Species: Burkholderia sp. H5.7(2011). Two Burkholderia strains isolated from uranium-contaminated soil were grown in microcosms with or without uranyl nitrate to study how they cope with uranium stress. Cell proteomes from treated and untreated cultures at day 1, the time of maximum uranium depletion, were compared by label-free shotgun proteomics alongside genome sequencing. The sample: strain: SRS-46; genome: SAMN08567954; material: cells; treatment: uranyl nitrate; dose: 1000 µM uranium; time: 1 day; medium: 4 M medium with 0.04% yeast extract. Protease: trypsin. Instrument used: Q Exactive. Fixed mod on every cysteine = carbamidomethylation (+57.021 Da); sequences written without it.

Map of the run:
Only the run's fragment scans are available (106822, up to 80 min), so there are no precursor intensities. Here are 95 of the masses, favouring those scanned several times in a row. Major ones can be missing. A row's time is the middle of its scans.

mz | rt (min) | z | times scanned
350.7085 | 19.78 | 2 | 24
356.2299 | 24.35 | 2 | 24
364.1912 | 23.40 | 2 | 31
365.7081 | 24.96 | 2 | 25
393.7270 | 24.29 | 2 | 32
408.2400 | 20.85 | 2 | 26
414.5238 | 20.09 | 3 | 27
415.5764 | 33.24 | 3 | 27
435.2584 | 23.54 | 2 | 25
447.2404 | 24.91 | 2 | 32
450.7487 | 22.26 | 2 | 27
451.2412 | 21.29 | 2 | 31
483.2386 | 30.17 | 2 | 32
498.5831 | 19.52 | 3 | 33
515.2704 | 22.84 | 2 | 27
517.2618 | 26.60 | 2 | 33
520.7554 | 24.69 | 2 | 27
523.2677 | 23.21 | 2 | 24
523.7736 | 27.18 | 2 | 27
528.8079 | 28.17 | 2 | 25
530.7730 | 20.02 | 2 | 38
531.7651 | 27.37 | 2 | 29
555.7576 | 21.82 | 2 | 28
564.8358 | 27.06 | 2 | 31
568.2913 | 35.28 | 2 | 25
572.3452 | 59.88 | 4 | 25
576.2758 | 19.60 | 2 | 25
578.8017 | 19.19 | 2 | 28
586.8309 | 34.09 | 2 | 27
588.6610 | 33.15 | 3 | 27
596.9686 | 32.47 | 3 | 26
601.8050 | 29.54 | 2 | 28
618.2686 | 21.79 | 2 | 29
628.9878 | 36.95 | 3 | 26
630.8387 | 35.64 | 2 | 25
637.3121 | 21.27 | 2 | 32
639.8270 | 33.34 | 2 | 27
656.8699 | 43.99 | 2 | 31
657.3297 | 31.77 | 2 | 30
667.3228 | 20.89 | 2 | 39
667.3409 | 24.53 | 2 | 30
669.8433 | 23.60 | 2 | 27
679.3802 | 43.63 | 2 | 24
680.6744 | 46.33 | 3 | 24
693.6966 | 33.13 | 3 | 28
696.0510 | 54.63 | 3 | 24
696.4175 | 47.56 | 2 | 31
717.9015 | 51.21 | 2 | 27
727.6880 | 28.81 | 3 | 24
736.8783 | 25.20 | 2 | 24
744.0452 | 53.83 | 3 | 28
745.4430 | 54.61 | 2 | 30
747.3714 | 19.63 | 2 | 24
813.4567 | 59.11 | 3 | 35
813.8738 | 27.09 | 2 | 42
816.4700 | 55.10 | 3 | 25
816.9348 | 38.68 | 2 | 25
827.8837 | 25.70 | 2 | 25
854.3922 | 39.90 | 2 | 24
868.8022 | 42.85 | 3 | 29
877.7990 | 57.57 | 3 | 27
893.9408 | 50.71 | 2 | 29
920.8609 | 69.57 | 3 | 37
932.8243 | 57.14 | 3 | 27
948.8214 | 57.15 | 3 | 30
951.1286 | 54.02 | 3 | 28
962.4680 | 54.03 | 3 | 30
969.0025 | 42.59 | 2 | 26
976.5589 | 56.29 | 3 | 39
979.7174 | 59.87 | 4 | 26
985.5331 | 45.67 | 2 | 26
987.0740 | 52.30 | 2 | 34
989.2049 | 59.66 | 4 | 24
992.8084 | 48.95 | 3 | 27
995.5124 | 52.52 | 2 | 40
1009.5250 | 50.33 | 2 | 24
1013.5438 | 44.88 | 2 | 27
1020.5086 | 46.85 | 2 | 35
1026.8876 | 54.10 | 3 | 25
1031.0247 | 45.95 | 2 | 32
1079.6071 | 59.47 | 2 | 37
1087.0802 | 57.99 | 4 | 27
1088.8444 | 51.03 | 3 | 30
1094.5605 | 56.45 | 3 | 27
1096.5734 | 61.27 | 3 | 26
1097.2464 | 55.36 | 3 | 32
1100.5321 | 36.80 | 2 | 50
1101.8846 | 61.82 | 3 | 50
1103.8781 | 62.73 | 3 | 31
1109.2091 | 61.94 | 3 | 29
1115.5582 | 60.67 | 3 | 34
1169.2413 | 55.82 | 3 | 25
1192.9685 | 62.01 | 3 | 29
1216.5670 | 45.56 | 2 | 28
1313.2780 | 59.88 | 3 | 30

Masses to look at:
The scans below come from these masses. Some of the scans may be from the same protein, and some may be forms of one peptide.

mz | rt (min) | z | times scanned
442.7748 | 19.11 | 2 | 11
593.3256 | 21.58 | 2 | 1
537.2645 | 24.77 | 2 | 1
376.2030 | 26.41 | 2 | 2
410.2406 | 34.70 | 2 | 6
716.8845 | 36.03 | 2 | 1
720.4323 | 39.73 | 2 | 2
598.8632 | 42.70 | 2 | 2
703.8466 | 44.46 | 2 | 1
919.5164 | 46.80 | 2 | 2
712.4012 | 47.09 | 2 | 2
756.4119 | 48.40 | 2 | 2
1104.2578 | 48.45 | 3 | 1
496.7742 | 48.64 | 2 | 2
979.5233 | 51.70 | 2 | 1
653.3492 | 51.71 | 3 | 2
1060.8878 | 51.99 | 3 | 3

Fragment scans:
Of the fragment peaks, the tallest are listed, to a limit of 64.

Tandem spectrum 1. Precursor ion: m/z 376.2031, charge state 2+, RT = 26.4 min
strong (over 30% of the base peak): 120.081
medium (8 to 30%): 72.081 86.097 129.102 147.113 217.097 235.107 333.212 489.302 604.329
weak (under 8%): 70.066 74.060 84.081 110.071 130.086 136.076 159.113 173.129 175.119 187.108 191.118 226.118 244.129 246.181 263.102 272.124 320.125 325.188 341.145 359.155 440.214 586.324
Assignment: FDGVSVK
Conf.: almost certain, 99%
What each peak is: 120.081 is imm F, 489.302 is y5, 604.329 is y6, 235.107 is a2, 72.081 is imm V, 147.113 is y1, 333.212 is y3, 129.102 is y1-H2O, 84.081 is imm K-NH3, 263.102 is b2, 130.086 is y1-NH3, 244.129 is internal GVS, 246.181 is y2, 359.155 is internal DGVS, 226.118 is internal GVS-H2O, 272.124 is internal DGV, 586.324 is y6-H2O, 159.113 is internal VS-CO, 320.125 is b3, 187.108 is internal VS

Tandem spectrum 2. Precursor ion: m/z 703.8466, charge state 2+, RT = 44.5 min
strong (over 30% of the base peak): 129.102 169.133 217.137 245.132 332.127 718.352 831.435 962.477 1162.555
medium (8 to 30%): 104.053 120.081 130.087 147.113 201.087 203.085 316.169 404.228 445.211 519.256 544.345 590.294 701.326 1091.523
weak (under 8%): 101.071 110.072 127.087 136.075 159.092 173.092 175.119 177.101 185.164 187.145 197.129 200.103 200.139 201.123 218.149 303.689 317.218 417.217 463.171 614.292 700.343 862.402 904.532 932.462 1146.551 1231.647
Assignment: LMAEMIQADWAK
Conf.: almost certain, 99%
What each peak is: 217.137 is a2, 1162.555 is y10, 245.132 is b2, 718.352 is y6, 962.477 is y8, 129.102 is y1-H2O, 831.435 is y7, 332.127 is internal MAE, 404.228 is y3, 590.294 is y5, 1091.523 is y9, 147.113 is y1, 445.211 is b4, 519.256 is y4, 316.169 is b3, 701.326 is y6-NH3, 201.087 is internal AE, 104.053 is imm M, 130.087 is y1-NH3, 203.085 is internal MA, 417.217 is a4, 463.171 is internal MAEM, 201.123 is y2-NH3, 218.149 is y2, 159.092 is imm W, 200.103 is internal QA, 700.343 is y6-H2O, 200.139 is y2-H2O, 101.071 is imm Q, 173.092 is internal AE-CO

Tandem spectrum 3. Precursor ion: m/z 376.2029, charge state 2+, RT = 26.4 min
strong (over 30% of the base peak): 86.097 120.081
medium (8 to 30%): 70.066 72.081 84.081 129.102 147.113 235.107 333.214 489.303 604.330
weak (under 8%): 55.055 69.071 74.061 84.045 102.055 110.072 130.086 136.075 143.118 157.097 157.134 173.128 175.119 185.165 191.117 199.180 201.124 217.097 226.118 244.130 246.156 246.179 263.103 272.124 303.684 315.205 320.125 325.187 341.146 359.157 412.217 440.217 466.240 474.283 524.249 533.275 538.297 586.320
Same precursor as scan 1 and at about the same time. The peaks in common include that scan's b2, b3, y1, y2, y3, y5 and y6.
Assignment: FDGVSVK
Conf.: almost certain, 99%
What each peak is: 120.081 is imm F, 489.303 is y5, 604.330 is y6, 129.102 is y1-H2O, 72.081 is imm V, 235.107 is a2, 147.113 is y1, 333.214 is y3, 84.081 is imm K-NH3, 246.179 is y2, 263.103 is b2, 130.086 is y1-NH3, 244.130 is internal GVS, 586.320 is y6-H2O, 359.157 is internal DGVS, 272.124 is internal DGV, 320.125 is b3, 226.118 is internal GVS-H2O, 315.205 is y3-H2O, 157.097 is internal GV

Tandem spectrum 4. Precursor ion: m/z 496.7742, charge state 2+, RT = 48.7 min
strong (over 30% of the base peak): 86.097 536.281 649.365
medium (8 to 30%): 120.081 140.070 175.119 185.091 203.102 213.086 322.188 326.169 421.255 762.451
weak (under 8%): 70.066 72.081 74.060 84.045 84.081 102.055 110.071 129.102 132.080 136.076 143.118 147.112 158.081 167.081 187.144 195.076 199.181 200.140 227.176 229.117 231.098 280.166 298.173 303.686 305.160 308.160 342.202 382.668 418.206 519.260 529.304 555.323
Assignment: ETLLDVFR
Conf.: almost certain, 99%
What each peak is: 86.097 is imm L/I, 536.281 is y4, 649.365 is y5, 421.255 is y3, 762.451 is y6, 213.086 is b2-H2O, 322.188 is y2, 175.119 is y1, 120.081 is imm F, 326.169 is b3-H2O, 203.102 is a2, 305.160 is y2-NH3, 72.081 is imm V, 231.098 is b2, 102.055 is a1, 199.181 is internal LL-CO, 227.176 is internal LL, 342.202 is internal LLD, 84.045 is imm E-H2O, 519.260 is y4-NH3, 229.117 is internal LD, 74.060 is imm T

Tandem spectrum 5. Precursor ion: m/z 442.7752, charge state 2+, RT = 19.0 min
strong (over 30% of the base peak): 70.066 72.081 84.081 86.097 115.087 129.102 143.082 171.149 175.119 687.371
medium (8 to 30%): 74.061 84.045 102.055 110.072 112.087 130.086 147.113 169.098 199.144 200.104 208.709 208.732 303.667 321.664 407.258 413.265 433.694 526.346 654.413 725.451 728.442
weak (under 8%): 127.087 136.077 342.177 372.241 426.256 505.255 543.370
Assignment: unassigned

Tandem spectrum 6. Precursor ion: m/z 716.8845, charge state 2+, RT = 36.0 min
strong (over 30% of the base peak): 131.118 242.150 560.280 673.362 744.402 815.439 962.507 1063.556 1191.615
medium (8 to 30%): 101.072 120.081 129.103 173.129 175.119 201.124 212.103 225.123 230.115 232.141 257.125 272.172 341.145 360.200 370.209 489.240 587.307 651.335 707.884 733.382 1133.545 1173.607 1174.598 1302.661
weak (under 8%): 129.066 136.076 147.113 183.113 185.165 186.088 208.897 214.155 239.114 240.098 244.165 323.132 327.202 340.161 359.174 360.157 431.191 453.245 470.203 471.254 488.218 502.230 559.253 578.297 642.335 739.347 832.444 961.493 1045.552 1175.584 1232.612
Assignment: IQQTFAALAEQGR
Conf.: almost certain, 99%
What each peak is: 1191.615 is y11, 815.439 is y8, 1063.556 is y10, 962.507 is y9, 744.402 is y7, 242.150 is b2, 560.280 is y5, 673.362 is y6, 360.200 is y3, 225.123 is b2-NH3, 175.119 is y1, 1174.598 is y11-NH3, 707.884 is precursor-H2O^2, 587.307 is y11-H2O^2, 651.335 is y12-H2O^2, 489.240 is y4, 101.072 is imm Q, 370.209 is b3, 1173.607 is y11-H2O, 257.125 is internal QQ, 120.081 is imm F, 230.115 is internal QT, 232.141 is y2, 212.103 is internal QT-H2O, 186.088 is internal QG, 471.254 is b4, 1045.552 is y10-H2O, 214.155 is a2, 327.202 is internal AALA, 453.245 is b4-H2O

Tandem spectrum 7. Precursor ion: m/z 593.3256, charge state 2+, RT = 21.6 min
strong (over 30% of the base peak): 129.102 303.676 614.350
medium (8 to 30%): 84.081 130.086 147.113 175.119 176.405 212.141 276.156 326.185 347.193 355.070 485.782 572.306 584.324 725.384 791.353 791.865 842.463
Assignment: GGTKVEPGLAEK
Conf.: almost certain, 99%
What each peak is: 129.102 is y1-H2O, 614.350 is y6, 147.113 is y1, 84.081 is imm K-NH3, 725.384 is y7-H2O, 842.463 is y8, 584.324 is precursor-H2O^2, 276.156 is y2, 572.306 is b6, 347.193 is y3, 326.185 is b4-H2O, 130.086 is y1-NH3, 485.782 is y9^2

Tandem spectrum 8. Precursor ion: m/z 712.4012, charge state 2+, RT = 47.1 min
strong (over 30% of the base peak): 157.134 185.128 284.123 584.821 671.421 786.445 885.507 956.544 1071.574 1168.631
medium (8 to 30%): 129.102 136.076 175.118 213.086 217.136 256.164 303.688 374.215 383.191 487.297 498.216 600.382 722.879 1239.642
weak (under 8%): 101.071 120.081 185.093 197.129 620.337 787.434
Assignment: AIAPDAVDALLAQR
Conf.: almost certain, 99%
What each peak is: 786.445 is y7, 1168.631 is y11, 185.128 is b2, 584.821 is y11^2, 284.123 is internal APD, 956.544 is y9, 885.507 is y8, 157.134 is a2, 1071.574 is y10, 671.421 is y6, 487.297 is y4, 213.086 is internal PD, 600.382 is y5, 374.215 is y3, 256.164 is b3, 498.216 is internal PDAVD, 383.191 is internal PDAV, 175.118 is y1, 620.337 is y12^2, 101.071 is imm Q, 185.093 is internal PD-CO

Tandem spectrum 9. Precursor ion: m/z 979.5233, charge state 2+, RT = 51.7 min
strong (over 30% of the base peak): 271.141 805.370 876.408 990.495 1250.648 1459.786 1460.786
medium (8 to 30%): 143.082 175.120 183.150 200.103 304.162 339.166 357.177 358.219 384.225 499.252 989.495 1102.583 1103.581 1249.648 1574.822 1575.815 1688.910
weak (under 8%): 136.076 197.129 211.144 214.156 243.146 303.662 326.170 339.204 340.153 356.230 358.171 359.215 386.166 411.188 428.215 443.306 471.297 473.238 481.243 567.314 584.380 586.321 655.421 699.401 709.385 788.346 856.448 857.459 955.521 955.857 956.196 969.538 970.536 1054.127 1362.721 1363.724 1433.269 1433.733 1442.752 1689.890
Assignment: AAQIDPIFLLAPTSTDER
Conf.: almost certain, 99%
What each peak is: 805.370 is y7, 271.141 is b3, 876.408 is y8, 990.495 is y9 isotope, 1459.786 is y13, 989.495 is y9, 1103.581 is y10 isotope, 304.162 is y2, 1102.583 is y10, 357.177 is internal QID, 1249.648 is y11, 143.082 is b2, 499.252 is b5, 175.120 is y1, 200.103 is internal AQ, 384.225 is b4, 1574.822 is y14, 183.150 is internal PI-CO, 211.144 is internal PI, 471.297 is internal PIFL, 856.448 is b8, 970.536 is b9 isotope, 709.385 is b7, 326.170 is internal IDP, 969.538 is b9, 655.421 is internal PIFLLA, 356.230 is a4, 584.380 is internal PIFLL, 481.243 is b5-H2O, 428.215 is internal AQID, 1362.721 is y12, 788.346 is y7-NH3, 243.146 is a3, 1442.752 is y13-NH3, 473.238 is internal DPIF

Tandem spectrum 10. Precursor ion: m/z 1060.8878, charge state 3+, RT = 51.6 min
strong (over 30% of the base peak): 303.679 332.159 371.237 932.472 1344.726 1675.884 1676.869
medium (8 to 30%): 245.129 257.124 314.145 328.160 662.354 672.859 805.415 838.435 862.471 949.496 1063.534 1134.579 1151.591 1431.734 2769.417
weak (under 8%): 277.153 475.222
Assignment: VYTQAQQIFAQQVPFSPIANSTVYQPVR
Conf.: about even, 60%
Other candidates: IYTQAQQVFAQQVPFSPIANSTVYQPVR, less likely, 30%
What each peak is for the leading candidate: 1675.884 is y15, 1344.726 is y12, 371.237 is y3, 932.472 is b8, 332.159 is internal PFS, 1134.579 is y10, 1063.534 is y9, 672.859 is y12^2, 245.129 is b2-H2O, 862.471 is y7, 662.354 is y5, 1431.734 is y13, 838.435 is y15^2, 328.160 is internal QAQ, 949.496 is y8, 257.124 is internal QQ, 314.145 is internal PFS-H2O, 475.222 is b4-NH3

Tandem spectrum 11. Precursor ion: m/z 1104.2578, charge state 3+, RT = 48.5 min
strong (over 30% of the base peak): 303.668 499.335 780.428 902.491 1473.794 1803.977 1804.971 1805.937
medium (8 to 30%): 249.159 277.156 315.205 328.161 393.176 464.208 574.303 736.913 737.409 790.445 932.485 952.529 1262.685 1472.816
Assignment: IYTQAQQVFAQQVPFSPIANSTVYQPVRK at M+2
Conf.: highly likely, 85%
What each peak is: 1804.971 is y16 isotope, 902.491 is y16^2, 1803.977 is y16, 780.428 is y14^2, 499.335 is y4, 1472.816 is y13, 737.409 is y13^2 isotope, 328.161 is internal QAQ, 277.156 is b2, 932.485 is b8, 1262.685 is y11, 790.445 is y6, 736.913 is y13^2, 249.159 is a2, 393.176 is internal YTQ

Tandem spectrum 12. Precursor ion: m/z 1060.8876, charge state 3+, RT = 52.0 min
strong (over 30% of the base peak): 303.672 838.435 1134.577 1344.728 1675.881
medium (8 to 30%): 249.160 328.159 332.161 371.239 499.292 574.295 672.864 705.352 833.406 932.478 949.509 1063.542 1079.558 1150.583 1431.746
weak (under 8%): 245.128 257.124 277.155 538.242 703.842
Assignment: IYTQAQQVFAQQVPFSPIANSTVYQPVR
Conf.: almost certain, 99%
What each peak is: 1675.881 is y15, 1344.728 is y12, 1134.577 is y10, 838.435 is y15^2, 949.509 is y8, 371.239 is y3, 1063.542 is y9, 1079.558 is b9, 1431.746 is y13, 932.478 is b8, 1150.583 is b10, 328.159 is internal QAQ, 833.406 is b7, 672.864 is y12^2, 332.161 is internal PFS, 249.160 is a2, 499.292 is y4, 705.352 is b6, 277.155 is b2, 257.124 is internal QQ, 245.128 is internal PF

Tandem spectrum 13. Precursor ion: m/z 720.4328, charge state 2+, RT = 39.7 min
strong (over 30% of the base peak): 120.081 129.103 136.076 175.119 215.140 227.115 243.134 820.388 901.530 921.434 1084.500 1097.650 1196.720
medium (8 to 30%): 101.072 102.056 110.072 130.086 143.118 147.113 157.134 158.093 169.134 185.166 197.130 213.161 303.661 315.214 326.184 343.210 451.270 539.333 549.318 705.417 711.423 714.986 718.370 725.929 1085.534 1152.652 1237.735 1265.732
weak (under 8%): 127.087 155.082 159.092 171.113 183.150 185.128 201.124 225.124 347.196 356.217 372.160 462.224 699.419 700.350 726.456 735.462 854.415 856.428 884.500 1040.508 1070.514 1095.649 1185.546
Assignment: SRVPVPVGVGFGIR
Conf.: almost certain, 99%
What each peak is: 1097.650 is y11, 227.115 is b2-NH3, 175.119 is y1, 901.530 is y9, 1196.720 is y12, 120.081 is imm F, 343.210 is b3, 197.130 is internal VP, 705.417 is y7, 169.134 is internal VP-CO, 326.184 is b3-NH3, 451.270 is y9^2, 711.423 is precursor-H2O^2, 143.118 is internal GI-CO, 539.333 is b5, 315.214 is a3, 1152.652 is b12, 1265.732 is b13, 158.093 is y1-NH3, 549.318 is y5, 1095.649 is b11, 735.462 is b7, 884.500 is y9-NH3, 171.113 is internal GI

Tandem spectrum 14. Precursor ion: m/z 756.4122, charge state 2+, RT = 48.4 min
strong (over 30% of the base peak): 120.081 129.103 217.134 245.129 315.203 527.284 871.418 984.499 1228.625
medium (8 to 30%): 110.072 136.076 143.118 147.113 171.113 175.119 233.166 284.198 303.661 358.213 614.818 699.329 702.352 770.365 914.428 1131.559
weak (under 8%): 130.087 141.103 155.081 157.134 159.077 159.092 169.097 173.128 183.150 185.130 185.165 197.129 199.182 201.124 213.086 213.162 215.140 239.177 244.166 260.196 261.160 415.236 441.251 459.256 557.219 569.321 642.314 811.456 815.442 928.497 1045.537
Assignment: GLIPFITAGDPDPAK
Conf.: almost certain, 99%
What each peak is: 527.284 is y5, 245.129 is internal PF, 871.418 is y9, 1228.625 is y12, 315.203 is y3, 984.499 is y10, 217.134 is internal PF-CO, 129.103 is y1-H2O, 120.081 is imm F, 358.213 is internal IPF, 770.365 is y8, 614.818 is y12^2, 699.329 is y7, 171.113 is b2, 147.113 is y1, 143.118 is a2, 1131.559 is y11, 233.166 is internal FI-CO, 284.198 is b3, 215.140 is internal IT, 642.314 is y6, 201.124 is y2-NH3, 130.087 is y1-NH3, 261.160 is internal FI, 197.129 is internal IT-H2O, 169.097 is internal PA, 213.086 is internal DP, 141.103 is internal PA-CO

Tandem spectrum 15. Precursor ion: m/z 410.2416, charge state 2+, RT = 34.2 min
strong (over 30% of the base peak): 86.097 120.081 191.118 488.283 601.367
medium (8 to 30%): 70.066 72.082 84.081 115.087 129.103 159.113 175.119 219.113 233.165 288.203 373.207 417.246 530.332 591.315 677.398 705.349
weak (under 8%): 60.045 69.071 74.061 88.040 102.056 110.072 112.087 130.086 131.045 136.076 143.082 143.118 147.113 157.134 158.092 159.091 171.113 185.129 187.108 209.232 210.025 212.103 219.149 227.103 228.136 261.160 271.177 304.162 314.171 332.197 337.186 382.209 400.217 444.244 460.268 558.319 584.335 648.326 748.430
Assignment: AFIAELR
Conf.: highly likely, 95%
What each peak is: 86.097 is imm L/I, 120.081 is imm F, 191.118 is a2, 601.367 is y5, 488.283 is y4, 219.113 is b2, 288.203 is y2, 417.246 is y3, 175.119 is y1, 233.165 is internal FI-CO, 157.134 is internal IA-CO, 185.129 is internal IA, 158.092 is y1-NH3, 314.171 is internal IAE, 748.430 is y6, 271.177 is y2-NH3, 261.160 is internal FI, 332.197 is b3, 400.217 is y3-NH3, 112.087 is imm R-NH3, 584.335 is y5-NH3, 102.056 is imm E

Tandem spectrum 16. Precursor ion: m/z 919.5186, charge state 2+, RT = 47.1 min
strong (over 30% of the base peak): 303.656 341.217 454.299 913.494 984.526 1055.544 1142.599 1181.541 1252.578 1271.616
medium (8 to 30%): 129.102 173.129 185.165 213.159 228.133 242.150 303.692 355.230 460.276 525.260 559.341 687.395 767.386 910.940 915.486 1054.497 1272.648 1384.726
Assignment: LVQLLESAAPEGAVAELK
Conf.: almost certain, 99%
What each peak is: 341.217 is b3, 913.494 is y9, 1142.599 is y12, 984.526 is y10, 454.299 is b4, 1384.726 is y14, 355.230 is internal QLL, 559.341 is y5, 460.276 is y4, 242.150 is internal QL, 525.260 is internal PEGAVA, 228.133 is internal VQ, 185.165 is a2, 213.159 is b2, 129.102 is y1-H2O, 687.395 is y7

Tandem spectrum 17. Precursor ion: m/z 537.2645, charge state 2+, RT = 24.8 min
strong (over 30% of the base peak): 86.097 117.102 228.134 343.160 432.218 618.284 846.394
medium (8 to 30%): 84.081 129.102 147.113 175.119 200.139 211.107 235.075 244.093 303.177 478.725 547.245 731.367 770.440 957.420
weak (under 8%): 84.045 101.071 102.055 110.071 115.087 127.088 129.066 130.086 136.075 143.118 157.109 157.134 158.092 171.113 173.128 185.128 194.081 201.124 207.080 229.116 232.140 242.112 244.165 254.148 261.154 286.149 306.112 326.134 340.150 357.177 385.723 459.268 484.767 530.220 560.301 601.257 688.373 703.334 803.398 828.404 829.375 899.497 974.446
Assignment: VQDLADEAGR
Conf.: almost certain, 99%
What each peak is: 846.394 is y8, 618.284 is y6, 228.134 is b2, 86.097 is imm L/I, 343.160 is b3, 432.218 is y4, 731.367 is y7, 547.245 is y5, 211.107 is b2-NH3, 303.177 is y3, 244.093 is internal QD, 478.725 is y9-H2O^2, 957.420 is y9-NH3, 175.119 is y1, 200.139 is a2, 84.045 is imm E-H2O, 829.375 is y8-NH3, 101.071 is imm Q, 357.177 is internal QDL, 232.140 is y2, 201.124 is internal DL-CO, 326.134 is b3-NH3, 158.092 is y1-NH3, 974.446 is y9, 102.055 is imm E, 601.257 is y6-NH3, 286.149 is y3-NH3, 157.134 is internal LA-CO, 129.066 is internal AG, 229.116 is internal DL, 530.220 is y5-NH3, 157.109 is y1-H2O, 185.128 is internal LA

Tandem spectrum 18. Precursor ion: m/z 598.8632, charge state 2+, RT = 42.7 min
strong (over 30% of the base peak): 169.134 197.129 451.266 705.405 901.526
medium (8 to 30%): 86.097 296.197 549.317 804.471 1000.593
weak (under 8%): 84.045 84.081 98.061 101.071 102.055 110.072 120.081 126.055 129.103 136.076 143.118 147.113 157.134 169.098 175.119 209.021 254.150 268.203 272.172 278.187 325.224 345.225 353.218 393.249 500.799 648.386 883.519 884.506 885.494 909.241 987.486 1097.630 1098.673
Against scan 13, this peptide measures about 243.14 Da lighter. The peaks in common include that scan's y1, y5, y7, y9 and y9^2. Shifted by that mass: scan 13's b5 to 296.197 (b3 here).
Assignment: VPVPVGVGFGIR
Conf.: almost certain, 99%
What each peak is: 901.526 is y9, 197.129 is b2, 169.134 is a2, 451.266 is y9^2, 705.405 is y7, 86.097 is imm L/I, 1000.593 is y10, 296.197 is b3, 804.471 is y8, 549.317 is y5, 175.119 is y1, 120.081 is imm F, 353.218 is internal VPVG, 254.150 is internal PVG, 648.386 is y6, 268.203 is a3, 884.506 is y9-NH3, 500.799 is y10^2, 393.249 is b4, 345.225 is y3, 278.187 is b3-H2O

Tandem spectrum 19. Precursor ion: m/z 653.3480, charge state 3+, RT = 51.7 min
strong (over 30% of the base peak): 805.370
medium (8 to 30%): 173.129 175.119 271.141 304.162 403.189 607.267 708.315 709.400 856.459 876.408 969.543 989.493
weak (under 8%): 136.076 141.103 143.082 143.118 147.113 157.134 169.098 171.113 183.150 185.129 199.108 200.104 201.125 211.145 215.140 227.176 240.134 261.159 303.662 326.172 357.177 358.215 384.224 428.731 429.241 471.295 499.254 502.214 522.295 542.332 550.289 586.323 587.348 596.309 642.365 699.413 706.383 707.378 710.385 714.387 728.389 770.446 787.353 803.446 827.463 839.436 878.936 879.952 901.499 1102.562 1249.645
The same neutral mass as scan 9, at another charge and at about the same time. The peaks in common include that scan's b8, b9, y1, y2, y7, y8, y9 and y11.
Assignment: AAQIDPIFLLAPTSTDER
Conf.: almost certain, 99%
What each peak is: 805.370 is y7, 876.408 is y8, 856.459 is b8, 304.162 is y2, 403.189 is y7^2, 989.493 is y9, 969.543 is b9, 708.315 is y6, 175.119 is y1, 607.267 is y5, 271.141 is b3, 358.215 is internal PIF, 471.295 is internal PIFL, 143.082 is b2, 787.353 is y7-H2O, 171.113 is internal PT-CO, 183.150 is internal PI-CO, 211.145 is internal PI, 499.254 is b5, 169.098 is internal AP, 227.176 is internal LL, 384.224 is b4, 199.108 is internal PT, 157.134 is internal LA-CO, 502.214 is internal PTSTD, 261.159 is internal IF, 839.436 is b8-NH3, 1249.645 is y11, 200.104 is internal AQ, 185.129 is internal LA, 596.309 is b6, 326.172 is internal IDP, 357.177 is internal QID, 141.103 is internal AP-CO

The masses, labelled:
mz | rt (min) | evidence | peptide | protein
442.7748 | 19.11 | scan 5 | unlabelled | -
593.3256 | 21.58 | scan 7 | GGTKVEPGLAEK | ABC transporter substrate-binding protein (A0AB74DH19)
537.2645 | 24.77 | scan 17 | VQDLADEAGR | Barstar family protein (A0AA89CE75)
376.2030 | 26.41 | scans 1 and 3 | FDGVSVK | ABC transporter substrate-binding protein (A0AB74DH19)
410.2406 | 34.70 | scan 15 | AFIAELR | a variant or close relative of trpA
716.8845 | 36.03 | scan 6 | IQQTFAALAEQGR | trpA
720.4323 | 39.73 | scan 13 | SRVPVPVGVGFGIR | trpA
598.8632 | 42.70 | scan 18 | VPVPVGVGFGIR | trpA
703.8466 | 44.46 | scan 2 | LMAEMIQADWAK | ABC transporter substrate-binding protein (A0AB74DH19)
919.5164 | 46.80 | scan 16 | LVQLLESAAPEGAVAELK | trpA
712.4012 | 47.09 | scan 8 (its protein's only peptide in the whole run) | AIAPDAVDALLAQR | Major Facilitator Superfamily protein (A0AA88YW91) (rests on one peptide)
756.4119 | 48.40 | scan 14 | GLIPFITAGDPDPAK | trpA
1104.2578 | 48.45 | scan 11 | IYTQAQQVFAQQVPFSPIANSTVYQPVRK at M+2 | ABC transporter substrate-binding protein (A0AB74DH19)
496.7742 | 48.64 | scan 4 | ETLLDVFR | Barstar family protein (A0AA89CE75)
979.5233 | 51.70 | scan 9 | AAQIDPIFLLAPTSTDER | trpA
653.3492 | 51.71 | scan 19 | AAQIDPIFLLAPTSTDER | trpA
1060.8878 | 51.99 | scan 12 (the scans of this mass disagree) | IYTQAQQVFAQQVPFSPIANSTVYQPVR | ABC transporter substrate-binding protein (A0AB74DH19)

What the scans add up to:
- Scans 1, 2, 3, 7, 11 and 12: 5 peptides of ABC transporter substrate-binding protein (DF015_03830, A0AB74DH19, Burkholderia ubonensis). These scans cover residues 77-88, 399-410, 493-521 and 536-542 of its 542 residues.
- Scans 4 and 17: 2 peptides of Barstar family protein (DM43_2449, A0AA89CE75, Burkholderia cepacia). These scans cover residues 75-84 and 160-167 of its 187 residues.
- Scans 6, 9, 13, 14, 15, 16, 18 and 19: 7 peptides of Tryptophan synthase alpha chain (trpA, A0AA40R4I7, Burkholderia ubonensis) or of its close relatives.